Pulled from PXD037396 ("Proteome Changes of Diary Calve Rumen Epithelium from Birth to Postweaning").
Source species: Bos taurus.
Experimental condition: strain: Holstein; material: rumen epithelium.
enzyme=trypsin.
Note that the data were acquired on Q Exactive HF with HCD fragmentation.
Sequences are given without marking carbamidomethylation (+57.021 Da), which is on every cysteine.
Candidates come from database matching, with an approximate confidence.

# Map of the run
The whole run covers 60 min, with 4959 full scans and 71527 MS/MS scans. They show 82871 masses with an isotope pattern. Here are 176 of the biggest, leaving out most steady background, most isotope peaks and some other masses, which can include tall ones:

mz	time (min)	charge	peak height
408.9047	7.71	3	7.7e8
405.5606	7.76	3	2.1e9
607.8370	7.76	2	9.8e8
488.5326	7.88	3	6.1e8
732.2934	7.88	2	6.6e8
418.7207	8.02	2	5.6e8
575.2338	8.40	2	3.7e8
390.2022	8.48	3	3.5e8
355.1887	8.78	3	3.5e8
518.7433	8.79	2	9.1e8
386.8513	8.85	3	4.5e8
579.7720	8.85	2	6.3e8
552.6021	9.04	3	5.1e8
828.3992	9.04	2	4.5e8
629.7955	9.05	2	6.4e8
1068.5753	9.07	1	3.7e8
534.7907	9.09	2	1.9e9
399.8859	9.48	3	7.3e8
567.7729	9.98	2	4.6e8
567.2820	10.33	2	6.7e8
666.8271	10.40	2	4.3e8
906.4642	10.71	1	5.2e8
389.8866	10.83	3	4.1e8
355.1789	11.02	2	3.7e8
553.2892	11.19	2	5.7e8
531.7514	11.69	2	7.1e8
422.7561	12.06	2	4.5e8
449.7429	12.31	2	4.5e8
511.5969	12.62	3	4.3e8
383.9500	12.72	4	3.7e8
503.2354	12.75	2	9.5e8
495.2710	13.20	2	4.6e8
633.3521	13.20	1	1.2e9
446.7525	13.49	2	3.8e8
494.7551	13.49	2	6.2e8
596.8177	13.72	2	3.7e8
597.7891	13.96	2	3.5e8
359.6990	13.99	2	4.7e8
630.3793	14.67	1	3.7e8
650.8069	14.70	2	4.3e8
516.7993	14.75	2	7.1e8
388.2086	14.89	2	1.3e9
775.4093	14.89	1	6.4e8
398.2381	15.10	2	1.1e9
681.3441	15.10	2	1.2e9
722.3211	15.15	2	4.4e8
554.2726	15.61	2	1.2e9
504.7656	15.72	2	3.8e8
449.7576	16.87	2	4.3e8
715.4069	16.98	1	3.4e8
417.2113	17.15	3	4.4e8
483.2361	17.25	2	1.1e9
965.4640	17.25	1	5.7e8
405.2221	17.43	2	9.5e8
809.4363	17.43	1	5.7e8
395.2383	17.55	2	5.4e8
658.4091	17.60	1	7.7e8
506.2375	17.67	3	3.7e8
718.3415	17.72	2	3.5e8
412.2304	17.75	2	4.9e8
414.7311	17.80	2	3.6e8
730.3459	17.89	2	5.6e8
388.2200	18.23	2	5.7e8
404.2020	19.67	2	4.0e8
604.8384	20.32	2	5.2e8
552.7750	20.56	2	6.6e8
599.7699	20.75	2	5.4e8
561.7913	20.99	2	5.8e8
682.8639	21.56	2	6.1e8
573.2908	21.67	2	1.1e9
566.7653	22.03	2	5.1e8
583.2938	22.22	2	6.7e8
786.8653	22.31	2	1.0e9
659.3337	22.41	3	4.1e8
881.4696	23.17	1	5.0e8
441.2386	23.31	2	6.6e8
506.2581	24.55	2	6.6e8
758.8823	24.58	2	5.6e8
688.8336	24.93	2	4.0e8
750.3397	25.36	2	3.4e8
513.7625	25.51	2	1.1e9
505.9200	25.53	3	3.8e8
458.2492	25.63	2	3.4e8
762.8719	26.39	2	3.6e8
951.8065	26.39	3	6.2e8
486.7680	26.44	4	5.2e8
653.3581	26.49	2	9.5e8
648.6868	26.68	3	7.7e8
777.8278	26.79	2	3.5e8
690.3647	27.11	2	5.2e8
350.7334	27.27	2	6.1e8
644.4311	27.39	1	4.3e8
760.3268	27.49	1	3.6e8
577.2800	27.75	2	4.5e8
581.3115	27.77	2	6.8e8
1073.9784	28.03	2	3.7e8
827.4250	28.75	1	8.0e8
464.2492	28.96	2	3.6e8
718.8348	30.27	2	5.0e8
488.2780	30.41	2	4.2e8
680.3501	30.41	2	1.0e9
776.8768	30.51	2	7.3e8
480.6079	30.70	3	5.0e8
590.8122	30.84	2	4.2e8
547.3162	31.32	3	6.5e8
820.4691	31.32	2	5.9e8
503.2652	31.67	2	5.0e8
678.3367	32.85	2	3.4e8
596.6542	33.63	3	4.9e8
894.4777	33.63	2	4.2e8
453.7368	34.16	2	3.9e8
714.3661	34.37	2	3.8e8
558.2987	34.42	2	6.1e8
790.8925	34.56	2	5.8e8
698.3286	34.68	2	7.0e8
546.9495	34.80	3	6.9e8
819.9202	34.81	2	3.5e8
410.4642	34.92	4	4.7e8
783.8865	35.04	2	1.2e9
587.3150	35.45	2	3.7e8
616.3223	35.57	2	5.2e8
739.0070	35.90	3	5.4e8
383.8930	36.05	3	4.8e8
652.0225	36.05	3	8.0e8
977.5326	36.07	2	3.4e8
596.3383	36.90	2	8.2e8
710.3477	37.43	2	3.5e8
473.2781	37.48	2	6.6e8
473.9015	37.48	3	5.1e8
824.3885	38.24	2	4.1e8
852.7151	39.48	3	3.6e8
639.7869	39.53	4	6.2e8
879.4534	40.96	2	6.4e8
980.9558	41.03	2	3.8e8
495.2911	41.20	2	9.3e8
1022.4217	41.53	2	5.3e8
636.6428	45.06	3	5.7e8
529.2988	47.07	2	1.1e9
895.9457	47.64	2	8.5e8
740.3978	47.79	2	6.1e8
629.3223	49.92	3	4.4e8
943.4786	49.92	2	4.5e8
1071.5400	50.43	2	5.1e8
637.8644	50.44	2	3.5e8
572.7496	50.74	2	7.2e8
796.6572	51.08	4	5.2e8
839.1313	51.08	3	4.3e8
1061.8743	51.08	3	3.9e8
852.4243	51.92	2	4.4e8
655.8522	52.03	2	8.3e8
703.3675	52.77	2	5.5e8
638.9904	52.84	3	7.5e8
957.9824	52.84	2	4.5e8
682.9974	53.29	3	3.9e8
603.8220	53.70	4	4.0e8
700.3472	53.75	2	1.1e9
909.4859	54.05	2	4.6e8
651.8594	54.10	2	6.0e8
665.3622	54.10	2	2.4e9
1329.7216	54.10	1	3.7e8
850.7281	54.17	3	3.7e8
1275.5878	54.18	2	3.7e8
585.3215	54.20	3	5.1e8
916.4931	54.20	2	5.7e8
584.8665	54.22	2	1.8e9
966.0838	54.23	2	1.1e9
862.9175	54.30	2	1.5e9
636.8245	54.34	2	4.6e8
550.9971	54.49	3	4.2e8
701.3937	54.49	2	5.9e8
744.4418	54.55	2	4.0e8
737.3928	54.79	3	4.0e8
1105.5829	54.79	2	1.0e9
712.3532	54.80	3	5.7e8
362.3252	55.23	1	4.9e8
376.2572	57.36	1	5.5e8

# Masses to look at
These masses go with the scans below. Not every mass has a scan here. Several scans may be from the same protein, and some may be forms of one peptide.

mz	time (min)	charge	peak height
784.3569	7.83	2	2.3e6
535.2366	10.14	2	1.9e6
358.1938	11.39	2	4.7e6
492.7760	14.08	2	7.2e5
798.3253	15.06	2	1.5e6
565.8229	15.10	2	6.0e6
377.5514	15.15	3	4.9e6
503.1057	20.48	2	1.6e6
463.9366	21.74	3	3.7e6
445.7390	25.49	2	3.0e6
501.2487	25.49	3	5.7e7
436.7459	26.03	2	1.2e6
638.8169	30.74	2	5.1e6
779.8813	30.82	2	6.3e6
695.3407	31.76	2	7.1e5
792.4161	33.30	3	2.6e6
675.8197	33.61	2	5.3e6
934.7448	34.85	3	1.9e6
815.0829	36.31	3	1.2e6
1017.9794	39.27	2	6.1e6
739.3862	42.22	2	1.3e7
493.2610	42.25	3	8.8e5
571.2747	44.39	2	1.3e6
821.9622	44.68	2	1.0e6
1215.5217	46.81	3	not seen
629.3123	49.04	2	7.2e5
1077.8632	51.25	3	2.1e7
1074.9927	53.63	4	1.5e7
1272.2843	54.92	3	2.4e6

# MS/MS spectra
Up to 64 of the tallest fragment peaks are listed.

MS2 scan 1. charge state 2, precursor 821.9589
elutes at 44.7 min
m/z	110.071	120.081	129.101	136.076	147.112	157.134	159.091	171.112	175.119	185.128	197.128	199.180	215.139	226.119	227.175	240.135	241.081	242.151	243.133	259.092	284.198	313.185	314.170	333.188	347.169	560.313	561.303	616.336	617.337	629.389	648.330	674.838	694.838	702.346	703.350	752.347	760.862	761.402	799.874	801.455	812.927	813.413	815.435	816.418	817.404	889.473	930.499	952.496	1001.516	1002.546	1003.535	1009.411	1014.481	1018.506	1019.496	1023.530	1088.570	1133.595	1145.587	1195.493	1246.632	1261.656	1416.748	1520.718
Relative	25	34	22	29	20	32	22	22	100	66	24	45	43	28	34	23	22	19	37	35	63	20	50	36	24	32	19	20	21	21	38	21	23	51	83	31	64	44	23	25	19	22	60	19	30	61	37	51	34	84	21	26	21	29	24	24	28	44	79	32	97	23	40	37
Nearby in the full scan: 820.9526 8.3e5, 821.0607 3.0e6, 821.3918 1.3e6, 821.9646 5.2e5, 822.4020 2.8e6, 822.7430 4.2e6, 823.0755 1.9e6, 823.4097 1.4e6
Proposed sequence: LLGLTGSAEQIAQVSR
Estimated confidence: 0.99
Annotation: 175.119 is y1; 199.180 is a2; 227.175 is b2; 284.198 is b3; 313.185 is int QIA; 560.313 is y5; 801.455 is y7; 930.499 is y8; 1088.570 is y10; 1145.587 is y11; 1246.632 is y12; 1416.748 is y14

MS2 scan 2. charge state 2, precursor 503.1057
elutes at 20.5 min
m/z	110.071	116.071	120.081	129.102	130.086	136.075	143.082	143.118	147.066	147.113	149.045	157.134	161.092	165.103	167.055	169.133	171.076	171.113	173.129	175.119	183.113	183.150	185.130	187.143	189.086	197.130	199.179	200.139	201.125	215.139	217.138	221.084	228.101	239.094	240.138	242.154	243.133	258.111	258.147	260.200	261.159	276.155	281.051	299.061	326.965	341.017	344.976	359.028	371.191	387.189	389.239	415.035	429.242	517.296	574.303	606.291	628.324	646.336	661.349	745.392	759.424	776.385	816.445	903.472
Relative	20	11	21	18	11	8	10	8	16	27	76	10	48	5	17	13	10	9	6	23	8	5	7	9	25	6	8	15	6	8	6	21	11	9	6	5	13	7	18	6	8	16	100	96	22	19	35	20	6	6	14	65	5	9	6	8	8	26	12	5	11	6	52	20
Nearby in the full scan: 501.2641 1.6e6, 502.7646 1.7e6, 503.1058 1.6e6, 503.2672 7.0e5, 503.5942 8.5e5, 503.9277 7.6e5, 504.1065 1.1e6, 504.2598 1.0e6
Proposed sequence: no reliable match

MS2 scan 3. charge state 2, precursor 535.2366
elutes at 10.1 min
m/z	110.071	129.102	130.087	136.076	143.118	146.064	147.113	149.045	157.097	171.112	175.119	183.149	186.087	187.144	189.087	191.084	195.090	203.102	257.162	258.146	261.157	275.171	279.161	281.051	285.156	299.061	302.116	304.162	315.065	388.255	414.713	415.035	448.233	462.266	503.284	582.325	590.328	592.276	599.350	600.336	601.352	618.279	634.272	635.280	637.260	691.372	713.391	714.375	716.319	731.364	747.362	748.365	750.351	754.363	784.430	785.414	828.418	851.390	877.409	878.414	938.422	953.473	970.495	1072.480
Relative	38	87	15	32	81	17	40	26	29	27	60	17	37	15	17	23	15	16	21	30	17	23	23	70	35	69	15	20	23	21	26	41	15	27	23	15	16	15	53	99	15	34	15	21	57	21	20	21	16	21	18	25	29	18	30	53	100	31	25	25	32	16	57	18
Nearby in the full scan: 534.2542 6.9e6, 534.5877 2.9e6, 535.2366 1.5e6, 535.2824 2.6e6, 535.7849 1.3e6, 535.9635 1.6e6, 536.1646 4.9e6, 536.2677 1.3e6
Proposed sequence: MSTLSCENK
Estimated confidence: 0.90
Annotation: 129.102 is y1-18; 130.087 is y1-17; 147.113 is y1; 191.084 is a2; 261.157 is y2; 302.116 is b3-18; 637.260 is y5; 750.351 is y6; 851.390 is y7; 938.422 is y8
Probable co-eluting peptide: VGQANPNLQK, charge 2, m/z 534.79; its peaks: 157.097 is b2; 275.171 is y2; 285.156 is b3; 388.255 is y3; 599.350 is y5; 713.391 is y6; 784.430 is y7

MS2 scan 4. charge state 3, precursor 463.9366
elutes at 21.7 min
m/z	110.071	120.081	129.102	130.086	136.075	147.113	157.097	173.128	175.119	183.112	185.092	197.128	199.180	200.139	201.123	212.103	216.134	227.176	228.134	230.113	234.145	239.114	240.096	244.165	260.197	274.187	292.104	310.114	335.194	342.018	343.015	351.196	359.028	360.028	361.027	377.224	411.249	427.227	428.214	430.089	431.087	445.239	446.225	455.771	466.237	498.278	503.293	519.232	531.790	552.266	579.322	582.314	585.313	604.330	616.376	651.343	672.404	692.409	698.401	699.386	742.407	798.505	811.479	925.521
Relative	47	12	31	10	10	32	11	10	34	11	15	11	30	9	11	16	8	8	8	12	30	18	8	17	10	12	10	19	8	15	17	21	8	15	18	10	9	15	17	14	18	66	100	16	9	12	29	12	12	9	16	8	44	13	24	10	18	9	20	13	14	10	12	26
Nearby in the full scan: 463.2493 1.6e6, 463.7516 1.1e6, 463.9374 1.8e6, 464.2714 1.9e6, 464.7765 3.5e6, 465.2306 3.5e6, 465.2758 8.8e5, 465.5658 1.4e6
Proposed sequence: LLTHNLLSSHVR
Estimated confidence: 0.99
Annotation: 110.071 is imm. H; 175.119 is y1; 199.180 is a2; 227.176 is b2; 274.187 is y2; 411.249 is y3; 466.237 is int LTHN; 498.278 is y4; 531.790 is y9(2+); 579.322 is b5; 582.314 is y10(2+); 585.313 is y5; 692.409 is b6; 698.401 is y6; 811.479 is y7; 925.521 is y8

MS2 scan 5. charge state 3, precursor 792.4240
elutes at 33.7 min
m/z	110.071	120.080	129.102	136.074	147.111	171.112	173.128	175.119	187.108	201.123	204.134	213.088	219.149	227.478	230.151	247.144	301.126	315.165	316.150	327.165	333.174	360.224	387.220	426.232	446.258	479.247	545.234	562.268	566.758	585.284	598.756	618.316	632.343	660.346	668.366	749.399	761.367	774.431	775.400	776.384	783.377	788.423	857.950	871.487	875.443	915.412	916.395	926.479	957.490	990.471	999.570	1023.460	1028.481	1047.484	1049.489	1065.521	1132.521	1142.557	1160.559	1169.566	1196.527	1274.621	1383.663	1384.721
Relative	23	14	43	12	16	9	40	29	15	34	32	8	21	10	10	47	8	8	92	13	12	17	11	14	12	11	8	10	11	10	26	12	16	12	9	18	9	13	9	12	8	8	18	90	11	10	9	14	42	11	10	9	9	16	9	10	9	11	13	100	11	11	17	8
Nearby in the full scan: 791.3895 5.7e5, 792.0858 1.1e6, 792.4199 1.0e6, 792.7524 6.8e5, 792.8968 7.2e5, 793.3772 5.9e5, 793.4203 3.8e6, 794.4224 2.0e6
Proposed sequence: VFIYHGSAN[+0.9840]GINTKPTQVLEGK at M+1
Estimated confidence: 0.90
Annotation: 110.071 is imm. H; 120.080 is imm. F; 129.102 is y1-18; 136.074 is imm. Y; 147.111 is y1; 171.112 is int GI; 187.108 is y2-17; 204.134 is y2; 219.149 is a2; 230.151 is int TK; 247.144 is b2; 301.126 is int YH; 315.165 is y3-18; 316.150 is y3-17; 327.165 is int PTQ; 333.174 is y3; 360.224 is b3; 426.232 is int PTQV; 446.258 is y4; 660.346 is b5; 774.431 is y7; 857.950 is y17(2+); 871.487 is y8; 875.443 is b8; 926.479 is y18(2+); 990.471 is b9; 999.570 is y9; 1047.484 is b10; 1142.557 is b11-18; 1160.559 is b11; 1274.621 is b12

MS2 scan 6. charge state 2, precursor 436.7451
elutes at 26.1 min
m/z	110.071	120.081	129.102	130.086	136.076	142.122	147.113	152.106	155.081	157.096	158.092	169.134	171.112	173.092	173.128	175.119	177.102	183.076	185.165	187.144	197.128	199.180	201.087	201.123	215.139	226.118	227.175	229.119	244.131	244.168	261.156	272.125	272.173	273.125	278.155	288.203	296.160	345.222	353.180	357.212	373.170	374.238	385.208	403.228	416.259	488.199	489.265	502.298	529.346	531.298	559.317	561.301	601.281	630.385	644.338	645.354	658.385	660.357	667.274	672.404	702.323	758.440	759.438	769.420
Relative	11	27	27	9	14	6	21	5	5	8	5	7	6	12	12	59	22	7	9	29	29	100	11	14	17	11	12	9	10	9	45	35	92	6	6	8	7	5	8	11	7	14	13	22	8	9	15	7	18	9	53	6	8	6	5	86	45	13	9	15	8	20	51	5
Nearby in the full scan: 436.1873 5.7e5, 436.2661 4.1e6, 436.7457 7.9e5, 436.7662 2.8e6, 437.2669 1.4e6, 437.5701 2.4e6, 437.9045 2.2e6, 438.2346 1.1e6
Proposed sequence: EALGVLDR
Estimated confidence: 0.99
Annotation: 158.092 is y1-17; 173.092 is a2; 175.119 is y1; 183.076 is b2-18; 201.087 is b2; 296.160 is b3-18; 353.180 is b4-18; 403.228 is y3; 502.298 is y4; 559.317 is y5; 672.404 is y6
Probable co-eluting peptide: IIGVDINK, charge 2, m/z 436.26; its peaks: 147.113 is y1; 227.175 is b2; 261.156 is y2; 374.238 is y3; 489.265 is y4; 645.354 is y6; 758.440 is y7

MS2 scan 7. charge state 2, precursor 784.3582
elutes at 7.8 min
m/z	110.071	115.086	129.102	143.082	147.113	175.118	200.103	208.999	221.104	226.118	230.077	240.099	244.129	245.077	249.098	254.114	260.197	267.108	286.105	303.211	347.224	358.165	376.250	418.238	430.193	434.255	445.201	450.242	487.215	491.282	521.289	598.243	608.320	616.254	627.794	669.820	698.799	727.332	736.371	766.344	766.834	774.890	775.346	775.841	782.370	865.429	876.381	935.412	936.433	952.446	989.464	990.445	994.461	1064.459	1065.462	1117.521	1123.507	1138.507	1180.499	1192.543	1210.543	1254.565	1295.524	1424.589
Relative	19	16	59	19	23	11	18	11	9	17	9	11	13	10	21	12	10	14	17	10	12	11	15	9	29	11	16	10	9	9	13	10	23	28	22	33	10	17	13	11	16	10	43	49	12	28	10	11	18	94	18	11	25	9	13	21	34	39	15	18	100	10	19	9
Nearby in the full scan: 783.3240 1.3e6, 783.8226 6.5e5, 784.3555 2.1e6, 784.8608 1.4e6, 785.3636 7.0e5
Proposed sequence: NDKSEEEQSSSSLK
Estimated confidence: 0.99
Annotation: 129.102 is y1-18; 147.113 is y1; 230.077 is b2; 260.197 is y2; 347.224 is y3; 358.165 is b3; 434.255 is y4; 445.201 is b4; 521.289 is y5; 608.320 is y6; 669.820 is y12(2+); 727.332 is y13(2+); 736.371 is y7; 775.346 is precursor-18(2+); 775.841 is precursor-17(2+); 865.429 is y8; 994.461 is y9; 1123.507 is y10; 1192.543 is y11-18; 1210.543 is y11

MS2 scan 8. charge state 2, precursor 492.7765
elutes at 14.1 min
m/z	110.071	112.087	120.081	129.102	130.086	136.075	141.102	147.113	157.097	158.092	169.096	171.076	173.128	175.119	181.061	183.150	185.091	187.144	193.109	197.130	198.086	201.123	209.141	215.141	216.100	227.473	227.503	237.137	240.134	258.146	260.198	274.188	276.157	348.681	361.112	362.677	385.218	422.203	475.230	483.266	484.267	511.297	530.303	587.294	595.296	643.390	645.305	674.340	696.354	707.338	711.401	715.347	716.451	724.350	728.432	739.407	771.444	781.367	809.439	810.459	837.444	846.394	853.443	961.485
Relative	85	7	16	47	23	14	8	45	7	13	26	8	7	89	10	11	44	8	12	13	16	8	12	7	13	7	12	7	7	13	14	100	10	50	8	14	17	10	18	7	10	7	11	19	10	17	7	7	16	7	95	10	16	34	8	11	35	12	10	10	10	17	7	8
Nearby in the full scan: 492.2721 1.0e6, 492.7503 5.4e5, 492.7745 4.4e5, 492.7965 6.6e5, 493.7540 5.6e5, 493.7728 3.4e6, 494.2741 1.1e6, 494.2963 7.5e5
Proposed sequence: unidentified

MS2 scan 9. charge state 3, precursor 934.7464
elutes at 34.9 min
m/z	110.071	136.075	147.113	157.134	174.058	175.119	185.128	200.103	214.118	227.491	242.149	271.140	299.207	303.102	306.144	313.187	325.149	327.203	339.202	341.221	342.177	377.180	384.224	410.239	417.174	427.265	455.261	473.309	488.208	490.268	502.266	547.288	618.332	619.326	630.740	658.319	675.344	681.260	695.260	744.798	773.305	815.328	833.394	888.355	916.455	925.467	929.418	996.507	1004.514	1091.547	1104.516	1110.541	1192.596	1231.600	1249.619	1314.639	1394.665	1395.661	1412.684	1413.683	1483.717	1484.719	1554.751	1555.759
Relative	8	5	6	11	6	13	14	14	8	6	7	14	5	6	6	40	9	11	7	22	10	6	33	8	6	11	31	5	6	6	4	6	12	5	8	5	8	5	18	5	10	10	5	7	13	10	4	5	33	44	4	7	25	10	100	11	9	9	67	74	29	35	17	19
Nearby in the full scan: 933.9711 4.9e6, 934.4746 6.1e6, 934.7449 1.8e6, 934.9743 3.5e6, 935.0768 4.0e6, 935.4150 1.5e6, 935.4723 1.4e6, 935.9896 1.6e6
Proposed sequence: [+42.0106]-MEEYHRPCDEVGFNADEAHNIVK
Estimated confidence: 0.90
Annotation: 110.071 is imm. H; 136.075 is imm. Y; 147.113 is y1; 174.058 is b1; 303.102 is b2; 473.309 is y4; 630.740 is b9(2+); 695.260 is b10(2+); 744.798 is b11(2+); 773.305 is b12(2+); 888.355 is b6; 925.467 is y8; 996.507 is y9; 1104.516 is y19(2+); 1110.541 is y10; 1314.639 is y12
Probable co-eluting peptide: ALQAAYGTSAPSMTSAALR, charge 2, m/z 933.97; its peaks: 175.119 is y1; 185.128 is b2; 313.187 is b3; 384.224 is b4; 455.261 is b5; 675.344 is b7; 1004.514 is y10; 1091.547 is y11; 1192.596 is y12; 1249.619 is y13; 1412.684 is y14; 1483.717 is y15; 1554.751 is y16

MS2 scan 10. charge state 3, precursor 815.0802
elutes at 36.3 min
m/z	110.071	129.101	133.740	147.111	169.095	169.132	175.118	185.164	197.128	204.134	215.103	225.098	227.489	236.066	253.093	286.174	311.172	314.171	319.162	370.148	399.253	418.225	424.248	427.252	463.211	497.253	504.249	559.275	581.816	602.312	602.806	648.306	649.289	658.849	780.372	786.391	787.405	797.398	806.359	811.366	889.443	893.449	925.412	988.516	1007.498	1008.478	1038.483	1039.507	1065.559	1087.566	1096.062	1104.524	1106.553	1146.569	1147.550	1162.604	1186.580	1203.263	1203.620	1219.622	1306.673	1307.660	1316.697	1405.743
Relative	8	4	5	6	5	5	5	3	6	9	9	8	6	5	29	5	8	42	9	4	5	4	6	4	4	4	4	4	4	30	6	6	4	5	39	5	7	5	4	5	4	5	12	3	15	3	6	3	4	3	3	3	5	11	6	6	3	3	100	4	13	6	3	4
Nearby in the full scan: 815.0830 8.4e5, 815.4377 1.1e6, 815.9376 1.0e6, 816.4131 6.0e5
Proposed sequence: DHPALNYNIVSGPPSHNIVVN[+0.9840]GK
Estimated confidence: 0.98
Annotation: 110.071 is imm. H; 129.101 is y1-18; 147.111 is y1; 204.134 is y2; 225.098 is a2; 253.093 is b2; 314.171 is int VVN[+0.9840]; 319.162 is y3; 418.225 is y4; 427.252 is int IVVN[+0.9840]; 463.211 is b8(2+); 581.816 is y11(2+); 648.306 is b6; 811.366 is b7; 889.443 is y17-18(2+); 925.412 is b8; 1038.483 is b9; 1065.559 is y10; 1087.566 is y21-17(2+); 1096.062 is y21(2+); 1162.604 is y11; 1219.622 is y12; 1306.673 is y13; 1405.743 is y14

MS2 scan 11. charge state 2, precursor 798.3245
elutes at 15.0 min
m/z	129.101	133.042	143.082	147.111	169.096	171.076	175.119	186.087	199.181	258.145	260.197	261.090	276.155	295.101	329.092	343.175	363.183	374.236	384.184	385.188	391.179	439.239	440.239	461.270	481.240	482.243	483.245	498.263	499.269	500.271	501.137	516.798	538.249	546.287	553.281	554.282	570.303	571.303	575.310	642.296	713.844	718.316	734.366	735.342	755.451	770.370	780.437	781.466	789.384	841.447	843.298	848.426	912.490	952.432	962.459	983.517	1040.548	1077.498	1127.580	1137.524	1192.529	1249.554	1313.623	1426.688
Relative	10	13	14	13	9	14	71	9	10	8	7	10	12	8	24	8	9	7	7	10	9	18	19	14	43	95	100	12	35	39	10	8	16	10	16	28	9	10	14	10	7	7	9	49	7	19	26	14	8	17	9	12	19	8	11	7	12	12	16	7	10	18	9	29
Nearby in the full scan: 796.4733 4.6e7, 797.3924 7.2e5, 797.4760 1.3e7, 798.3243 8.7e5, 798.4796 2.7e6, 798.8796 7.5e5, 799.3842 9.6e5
Proposed sequence: EGCGDDNICNSNLK
Estimated confidence: 0.99
Annotation: 129.101 is y1-18; 133.042 is imm. C(cam); 147.111 is y1; 260.197 is y2; 329.092 is b3-18; 374.236 is y3; 461.270 is y4; 501.137 is b5-18; 575.310 is y5; 718.316 is y6-17; 735.342 is y6; 843.298 is b8-18; 848.426 is y7; 962.459 is y8; 1077.498 is y9; 1192.529 is y10; 1249.554 is y11

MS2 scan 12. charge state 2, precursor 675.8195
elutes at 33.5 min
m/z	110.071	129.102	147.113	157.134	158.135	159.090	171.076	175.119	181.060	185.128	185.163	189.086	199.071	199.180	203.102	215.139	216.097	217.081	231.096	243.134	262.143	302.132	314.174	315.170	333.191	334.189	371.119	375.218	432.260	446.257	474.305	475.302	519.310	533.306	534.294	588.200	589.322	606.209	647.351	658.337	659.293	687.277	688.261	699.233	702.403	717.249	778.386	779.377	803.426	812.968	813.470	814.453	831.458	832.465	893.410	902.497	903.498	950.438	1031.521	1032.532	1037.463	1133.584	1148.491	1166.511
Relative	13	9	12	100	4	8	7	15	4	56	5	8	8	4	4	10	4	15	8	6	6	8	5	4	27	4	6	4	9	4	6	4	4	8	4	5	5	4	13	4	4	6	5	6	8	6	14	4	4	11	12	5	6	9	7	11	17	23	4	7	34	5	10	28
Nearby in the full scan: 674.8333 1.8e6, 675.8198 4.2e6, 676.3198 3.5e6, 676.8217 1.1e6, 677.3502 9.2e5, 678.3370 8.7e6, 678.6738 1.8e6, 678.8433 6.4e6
Proposed sequence: ALESGDMNTVWK
Estimated confidence: 0.99
Annotation: 129.102 is y1-18; 147.113 is y1; 157.134 is a2; 159.090 is imm. W; 185.128 is b2; 189.086 is int ES-28; 199.071 is int ES-18; 215.139 is int LE-28; 216.097 is int NT; 217.081 is int ES; 243.134 is int LE; 314.174 is b3; 333.191 is y2; 432.260 is y3; 533.306 is y4; 647.351 is y5; 778.386 is y6; 893.410 is y7; 950.438 is y8; 1037.463 is y9; 1148.491 is y10-18; 1166.511 is y10

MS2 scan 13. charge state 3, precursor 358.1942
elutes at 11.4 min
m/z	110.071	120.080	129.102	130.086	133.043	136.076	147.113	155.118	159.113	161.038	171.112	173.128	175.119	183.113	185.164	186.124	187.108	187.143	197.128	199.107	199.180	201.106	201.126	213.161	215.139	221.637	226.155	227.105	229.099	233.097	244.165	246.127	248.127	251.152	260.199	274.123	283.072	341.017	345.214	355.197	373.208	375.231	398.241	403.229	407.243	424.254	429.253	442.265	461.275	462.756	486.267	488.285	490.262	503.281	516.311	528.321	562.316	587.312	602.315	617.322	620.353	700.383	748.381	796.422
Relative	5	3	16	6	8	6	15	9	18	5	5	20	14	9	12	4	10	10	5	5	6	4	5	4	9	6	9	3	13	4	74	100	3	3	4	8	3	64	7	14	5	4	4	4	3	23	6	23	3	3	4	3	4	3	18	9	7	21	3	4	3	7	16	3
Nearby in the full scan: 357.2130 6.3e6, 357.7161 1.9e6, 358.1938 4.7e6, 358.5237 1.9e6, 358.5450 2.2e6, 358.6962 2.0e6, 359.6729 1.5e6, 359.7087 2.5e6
Proposed sequence: no peptide assigned

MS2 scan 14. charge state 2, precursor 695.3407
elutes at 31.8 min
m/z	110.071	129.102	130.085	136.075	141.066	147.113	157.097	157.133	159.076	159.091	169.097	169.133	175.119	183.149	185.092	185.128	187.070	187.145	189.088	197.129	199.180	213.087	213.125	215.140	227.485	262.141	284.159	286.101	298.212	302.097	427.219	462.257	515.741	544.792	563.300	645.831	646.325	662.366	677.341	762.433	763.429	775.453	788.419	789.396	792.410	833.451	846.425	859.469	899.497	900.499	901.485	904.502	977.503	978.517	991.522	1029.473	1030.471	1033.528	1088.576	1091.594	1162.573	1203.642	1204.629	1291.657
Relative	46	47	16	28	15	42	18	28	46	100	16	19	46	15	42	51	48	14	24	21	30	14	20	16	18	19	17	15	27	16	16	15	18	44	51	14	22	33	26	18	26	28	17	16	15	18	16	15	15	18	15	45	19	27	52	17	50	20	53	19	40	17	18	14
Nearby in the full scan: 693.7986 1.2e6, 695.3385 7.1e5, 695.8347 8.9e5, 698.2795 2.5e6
Proposed sequence: GEDPSELVTTVDK
Estimated confidence: 0.99
Annotation: 129.102 is y1-18; 130.085 is y1-17; 147.113 is y1; 159.076 is a2; 187.070 is b2; 262.141 is y2; 302.097 is b3; 427.219 is int PSEL; 462.257 is y4; 544.792 is y10(2+); 563.300 is y5; 662.366 is y6; 775.453 is y7; 904.502 is y8; 991.522 is y9; 1029.473 is b10; 1088.576 is y10

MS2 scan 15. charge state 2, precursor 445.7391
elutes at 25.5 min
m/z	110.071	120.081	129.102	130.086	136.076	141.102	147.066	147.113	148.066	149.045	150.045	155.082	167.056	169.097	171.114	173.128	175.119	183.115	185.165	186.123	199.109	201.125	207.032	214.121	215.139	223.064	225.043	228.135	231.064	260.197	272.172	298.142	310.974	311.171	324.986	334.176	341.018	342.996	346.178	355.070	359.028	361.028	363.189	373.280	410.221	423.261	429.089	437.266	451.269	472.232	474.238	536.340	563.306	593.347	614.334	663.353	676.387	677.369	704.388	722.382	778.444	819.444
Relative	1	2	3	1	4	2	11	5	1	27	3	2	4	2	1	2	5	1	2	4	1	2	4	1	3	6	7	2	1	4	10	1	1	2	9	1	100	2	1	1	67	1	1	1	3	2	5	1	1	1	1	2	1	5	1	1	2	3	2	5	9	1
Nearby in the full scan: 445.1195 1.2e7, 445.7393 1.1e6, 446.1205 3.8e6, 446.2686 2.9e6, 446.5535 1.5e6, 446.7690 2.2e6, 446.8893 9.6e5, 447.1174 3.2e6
Proposed sequence: APEASFLR
Estimated confidence: 0.90
Annotation: 120.081 is imm. F; 141.102 is a2; 169.097 is b2; 175.119 is y1; 298.142 is b3; 410.221 is y7(2+); 593.347 is y5; 722.382 is y6; 819.444 is y7

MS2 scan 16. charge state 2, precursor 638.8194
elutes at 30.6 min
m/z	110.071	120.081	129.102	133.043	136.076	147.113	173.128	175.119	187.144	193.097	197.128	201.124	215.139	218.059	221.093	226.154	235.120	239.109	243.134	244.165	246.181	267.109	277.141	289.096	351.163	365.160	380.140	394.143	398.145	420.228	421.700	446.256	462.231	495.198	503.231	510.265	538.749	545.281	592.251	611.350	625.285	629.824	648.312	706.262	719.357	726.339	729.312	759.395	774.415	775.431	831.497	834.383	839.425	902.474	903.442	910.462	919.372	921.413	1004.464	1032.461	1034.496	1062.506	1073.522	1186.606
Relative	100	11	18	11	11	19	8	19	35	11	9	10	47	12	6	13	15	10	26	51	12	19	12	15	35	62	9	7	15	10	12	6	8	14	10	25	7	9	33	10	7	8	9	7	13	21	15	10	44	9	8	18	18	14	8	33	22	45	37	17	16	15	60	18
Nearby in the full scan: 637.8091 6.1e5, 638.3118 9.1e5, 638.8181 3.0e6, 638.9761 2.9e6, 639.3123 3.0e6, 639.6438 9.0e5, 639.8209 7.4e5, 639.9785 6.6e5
Proposed sequence: TLCGAPSGICLK
Estimated confidence: 0.90
Annotation: 129.102 is y1-18; 133.043 is imm. C(cam); 147.113 is y1; 187.144 is a2; 197.128 is b2-18; 215.139 is b2; 420.228 is y3; 503.231 is b5; 629.824 is precursor-18(2+); 774.415 is y7; 902.474 is y9; 1062.506 is y10
Probable co-eluting peptide: HEMPPHIYAITDTAYR, charge 3, m/z 638.97; its peaks: 175.119 is y1; 267.109 is b2; 510.265 is y4; 592.251 is b5; 726.339 is y6; 729.312 is b6; 839.425 is y7; 910.462 is y8; 1073.522 is y9; 1186.606 is y10

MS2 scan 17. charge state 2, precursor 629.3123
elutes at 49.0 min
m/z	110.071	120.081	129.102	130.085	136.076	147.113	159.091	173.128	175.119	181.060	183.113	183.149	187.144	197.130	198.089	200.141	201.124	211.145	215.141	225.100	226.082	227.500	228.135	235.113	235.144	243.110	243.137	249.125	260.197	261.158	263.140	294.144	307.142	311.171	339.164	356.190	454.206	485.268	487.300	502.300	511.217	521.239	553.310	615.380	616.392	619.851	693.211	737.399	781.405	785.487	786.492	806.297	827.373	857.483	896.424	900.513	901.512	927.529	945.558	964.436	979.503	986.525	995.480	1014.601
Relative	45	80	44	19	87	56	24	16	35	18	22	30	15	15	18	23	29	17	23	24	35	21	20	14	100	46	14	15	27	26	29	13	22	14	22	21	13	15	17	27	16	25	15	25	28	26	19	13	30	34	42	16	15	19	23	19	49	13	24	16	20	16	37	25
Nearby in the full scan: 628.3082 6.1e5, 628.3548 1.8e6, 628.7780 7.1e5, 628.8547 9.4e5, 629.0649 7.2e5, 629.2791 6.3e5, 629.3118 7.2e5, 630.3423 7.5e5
Proposed sequence: YVVDFLMENK
Estimated confidence: 0.99
Annotation: 120.081 is imm. F; 129.102 is y1-18; 130.085 is y1-17; 136.076 is imm. Y; 147.113 is y1; 235.144 is a2; 261.158 is y2; 263.140 is b2; 521.239 is y4; 737.399 is b6; 781.405 is y6; 896.424 is y7; 995.480 is y8

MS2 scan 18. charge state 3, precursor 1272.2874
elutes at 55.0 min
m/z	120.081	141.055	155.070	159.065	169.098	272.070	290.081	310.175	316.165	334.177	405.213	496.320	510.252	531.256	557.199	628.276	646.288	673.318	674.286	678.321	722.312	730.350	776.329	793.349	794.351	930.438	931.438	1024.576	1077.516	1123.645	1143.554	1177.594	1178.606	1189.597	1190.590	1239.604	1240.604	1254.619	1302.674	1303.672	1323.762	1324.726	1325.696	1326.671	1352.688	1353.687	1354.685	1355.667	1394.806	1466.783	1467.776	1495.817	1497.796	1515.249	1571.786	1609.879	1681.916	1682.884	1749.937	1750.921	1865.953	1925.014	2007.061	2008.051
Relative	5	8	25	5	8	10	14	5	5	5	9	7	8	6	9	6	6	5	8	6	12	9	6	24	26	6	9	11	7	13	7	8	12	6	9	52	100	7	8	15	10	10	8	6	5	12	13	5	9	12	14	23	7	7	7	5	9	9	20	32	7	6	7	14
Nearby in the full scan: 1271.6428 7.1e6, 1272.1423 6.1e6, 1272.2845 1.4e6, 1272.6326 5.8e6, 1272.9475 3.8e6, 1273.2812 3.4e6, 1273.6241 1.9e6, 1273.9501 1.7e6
Proposed sequence: ECIDGVLGGEDYNQNNINQWTASIVEQSLAHLVK
Estimated confidence: 0.60
Competing matches: anything else [0.40]
Annotation: 272.070 is b2-18; 290.081 is b2; 496.320 is y4; 557.199 is b5-18; 646.288 is a6; 674.286 is b6; 1024.576 is y9; 1123.645 is y10; 1323.762 is y12; 1326.671 is y23-18(2+); 1394.806 is y13; 1681.916 is y15

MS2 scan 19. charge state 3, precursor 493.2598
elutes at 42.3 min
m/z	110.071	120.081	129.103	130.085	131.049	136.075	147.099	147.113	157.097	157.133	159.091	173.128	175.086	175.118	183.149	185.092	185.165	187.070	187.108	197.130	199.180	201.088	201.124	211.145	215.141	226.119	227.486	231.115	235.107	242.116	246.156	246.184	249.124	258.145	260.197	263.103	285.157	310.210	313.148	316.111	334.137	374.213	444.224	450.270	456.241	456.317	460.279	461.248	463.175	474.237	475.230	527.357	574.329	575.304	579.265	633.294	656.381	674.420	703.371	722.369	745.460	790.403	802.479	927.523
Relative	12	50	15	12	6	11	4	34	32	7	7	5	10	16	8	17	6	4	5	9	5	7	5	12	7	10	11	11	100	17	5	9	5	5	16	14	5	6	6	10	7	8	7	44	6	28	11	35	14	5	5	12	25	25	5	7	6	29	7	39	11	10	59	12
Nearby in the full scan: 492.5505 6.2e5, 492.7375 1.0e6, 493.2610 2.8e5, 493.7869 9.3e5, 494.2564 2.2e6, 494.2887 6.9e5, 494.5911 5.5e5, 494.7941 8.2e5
Proposed sequence: QLMTLTSELSQAR
Estimated confidence: 0.90
Annotation: 175.118 is y1; 246.156 is y2; 374.213 is y3; 461.248 is y4; 474.237 is b4; 574.329 is y5; 703.371 is y6; 790.403 is y7

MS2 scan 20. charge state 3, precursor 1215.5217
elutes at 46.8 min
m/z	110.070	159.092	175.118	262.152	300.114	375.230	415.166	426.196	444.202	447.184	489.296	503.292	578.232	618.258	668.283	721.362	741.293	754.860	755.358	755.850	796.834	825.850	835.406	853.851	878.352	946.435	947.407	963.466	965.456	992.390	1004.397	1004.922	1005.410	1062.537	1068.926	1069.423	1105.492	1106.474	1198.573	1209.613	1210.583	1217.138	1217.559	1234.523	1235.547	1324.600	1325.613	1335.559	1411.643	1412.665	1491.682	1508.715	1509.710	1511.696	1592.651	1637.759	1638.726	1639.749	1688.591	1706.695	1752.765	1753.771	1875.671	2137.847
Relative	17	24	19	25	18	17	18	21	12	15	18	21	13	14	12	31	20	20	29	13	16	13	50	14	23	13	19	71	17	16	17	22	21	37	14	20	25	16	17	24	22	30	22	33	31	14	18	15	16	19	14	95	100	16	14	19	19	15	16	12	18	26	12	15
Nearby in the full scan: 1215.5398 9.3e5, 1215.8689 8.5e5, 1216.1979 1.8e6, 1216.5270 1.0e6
Proposed sequence: GGYHYYHNLETQEGGWDEPSDFVQNSMQLSR
Estimated confidence: 0.99
Annotation: 110.070 is imm. H; 159.092 is imm. W; 175.118 is y1; 262.152 is y2; 300.114 is int PSD; 375.230 is y3; 415.166 is b4; 447.184 is int PSDF; 503.292 is y4; 578.232 is b5; 668.283 is b11(2+); 721.362 is y6; 741.293 is b6; 754.860 is y13(2+); 755.358 is y13(2+) iso1; 796.834 is b13(2+); 835.406 is y7; 853.851 is b15(2+); 878.352 is b7; 946.435 is y8-17; 963.466 is y8; 992.390 is b8; 1004.397 is b17(2+); 1062.537 is y9; 1068.926 is b18(2+); 1069.423 is b18(2+) iso1; 1105.492 is b9; 1209.613 is y10; 1234.523 is b10; 1324.600 is y11; 1325.613 is y11 iso1; 1335.559 is b11; 1411.643 is y12; 1491.682 is y13-17; 1508.715 is y13; 1509.710 is y13 iso1; 1592.651 is b13; 1637.759 is y14; 1706.695 is b15; 1752.765 is y15; 1753.771 is y15 iso1

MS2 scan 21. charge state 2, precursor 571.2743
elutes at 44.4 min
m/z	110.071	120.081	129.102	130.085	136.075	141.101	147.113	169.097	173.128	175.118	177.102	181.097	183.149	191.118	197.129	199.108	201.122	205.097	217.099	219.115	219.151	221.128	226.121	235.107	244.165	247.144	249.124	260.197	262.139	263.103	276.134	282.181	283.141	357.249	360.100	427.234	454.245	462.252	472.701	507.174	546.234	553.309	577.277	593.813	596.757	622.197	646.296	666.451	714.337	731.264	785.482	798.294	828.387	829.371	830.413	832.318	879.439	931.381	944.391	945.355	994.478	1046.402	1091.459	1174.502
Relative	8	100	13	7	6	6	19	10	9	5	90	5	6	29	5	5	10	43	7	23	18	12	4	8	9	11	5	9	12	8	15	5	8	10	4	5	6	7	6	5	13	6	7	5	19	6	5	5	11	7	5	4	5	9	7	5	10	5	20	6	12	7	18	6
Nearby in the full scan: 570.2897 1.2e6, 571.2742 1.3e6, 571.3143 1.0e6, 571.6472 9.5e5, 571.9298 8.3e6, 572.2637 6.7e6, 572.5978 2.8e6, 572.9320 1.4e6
Proposed sequence: FDDIDIEFK
Estimated confidence: 0.90
Annotation: 120.081 is imm. F; 129.102 is y1-18; 130.085 is y1-17; 147.113 is y1; 235.107 is a2; 263.103 is b2; 879.439 is y7; 994.478 is y8
Probable co-eluting peptide: GFAFVTFDDHDTVDK, charge 3, m/z 571.93; its peaks: 205.097 is b2; 262.139 is y2; 276.134 is b3; 462.252 is y4; 714.337 is y6; 829.371 is y7; 944.391 is y8; 1091.459 is y9

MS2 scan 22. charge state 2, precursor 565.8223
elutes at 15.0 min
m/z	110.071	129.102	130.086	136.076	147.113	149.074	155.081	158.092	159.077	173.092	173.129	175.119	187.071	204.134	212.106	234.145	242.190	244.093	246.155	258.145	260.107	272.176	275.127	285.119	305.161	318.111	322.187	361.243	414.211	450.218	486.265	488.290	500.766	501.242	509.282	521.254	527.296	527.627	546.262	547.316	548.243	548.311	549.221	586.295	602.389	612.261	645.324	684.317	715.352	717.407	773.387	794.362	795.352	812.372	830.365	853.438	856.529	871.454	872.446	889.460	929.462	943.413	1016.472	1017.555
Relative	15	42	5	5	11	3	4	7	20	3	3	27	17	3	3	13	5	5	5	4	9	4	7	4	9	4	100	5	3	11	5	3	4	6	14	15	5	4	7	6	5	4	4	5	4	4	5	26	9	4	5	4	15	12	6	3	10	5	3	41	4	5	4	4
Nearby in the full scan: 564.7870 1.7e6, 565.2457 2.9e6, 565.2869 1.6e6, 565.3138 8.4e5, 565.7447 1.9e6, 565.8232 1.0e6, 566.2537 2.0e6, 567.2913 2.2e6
Proposed sequence: LKGDDLQTIK
Estimated confidence: 0.99
Annotation: 129.102 is y1-18; 130.086 is y1-17; 147.113 is y1; 242.190 is b2; 361.243 is y3; 500.766 is y9-17(2+); 509.282 is y9(2+); 602.389 is y5; 717.407 is y6; 853.438 is b8-18; 871.454 is b8; 872.446 is y8-17; 889.460 is y8; 1017.555 is y9
Probable co-eluting peptide: DAMQYASESK, charge 2, m/z 565.24; its peaks: 187.071 is b2; 234.145 is y2; 318.111 is b3; 450.218 is y4; 521.254 is y5; 684.317 is y6; 943.413 is y8

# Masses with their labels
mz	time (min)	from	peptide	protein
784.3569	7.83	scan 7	NDKSEEEQSSSSLK	HNRNPC
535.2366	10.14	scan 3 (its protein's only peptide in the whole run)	MSTLSCENK	IL18 (rests on one peptide)
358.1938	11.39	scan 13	unknown	-
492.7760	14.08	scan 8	unknown	-
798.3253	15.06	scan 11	EGCGDDNICNSNLK	ITGA6
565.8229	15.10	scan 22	LKGDDLQTIK	HNRNPC
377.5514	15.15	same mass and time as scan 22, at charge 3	LKGDDLQTIK	HNRNPC
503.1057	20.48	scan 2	unknown	-
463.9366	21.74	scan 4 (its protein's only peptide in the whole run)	LLTHNLLSSHVR	TRMT112 (rests on one peptide)
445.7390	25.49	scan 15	APEASFLR	ABCC3
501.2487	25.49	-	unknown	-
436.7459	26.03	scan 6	EALGVLDR	MRPS27
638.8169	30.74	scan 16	TLCGAPSGICLK	ITGA6
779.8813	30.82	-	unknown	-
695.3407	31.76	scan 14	GEDPSELVTTVDK	LEMD2
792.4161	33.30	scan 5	VFIYHGSAN[+0.9840]GINTKPTQVLEGK at M+1	ITGA6
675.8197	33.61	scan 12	ALESGDMNTVWK	IQGAP1
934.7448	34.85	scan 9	[+42.0106]-MEEYHRPCDEVGFNADEAHNIVK	DYNLT3
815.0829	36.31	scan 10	DHPALNYNIVSGPPSHNIVVN[+0.9840]GK	SPTLC1
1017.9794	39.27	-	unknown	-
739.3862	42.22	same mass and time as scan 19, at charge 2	QLMTLTSELSQAR	EZR
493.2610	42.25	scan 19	QLMTLTSELSQAR	EZR
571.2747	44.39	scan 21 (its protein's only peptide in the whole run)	FDDIDIEFK	DNAH17 (rests on one peptide)
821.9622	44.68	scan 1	LLGLTGSAEQIAQVSR	SCO2
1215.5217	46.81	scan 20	GGYHYYHNLETQEGGWDEPSDFVQNSMQLSR	IQGAP1
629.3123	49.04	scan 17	YVVDFLMENK	EIF2B3
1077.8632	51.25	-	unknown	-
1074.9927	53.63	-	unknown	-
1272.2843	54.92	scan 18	ECIDGVLGGEDYNQNNINQWTASIVEQSLAHLVK (uncertain)	DYNLT3, if the peptide is right

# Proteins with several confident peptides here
- Scans 5, 11 and 16: 3 peptides of Integrin alpha-6 (ITGA6, A0AAA9SAT9). These scans cover residues 407-428, 487-498 and 624-637 of its 1073 residues.
- Scans 7 and 22: 2 peptides of Heterogeneous nuclear ribonucleoprotein C (HNRNPC, F6R631). These scans cover residues 189-198 and 231-244 of its 307 residues.
- Scans 12 and 20: 2 peptides of Ras GTPase-activating-like protein IQGAP1 (IQGAP1, A0A3Q1MIB0). These scans cover residues 466-477 and 692-722 of its 1657 residues.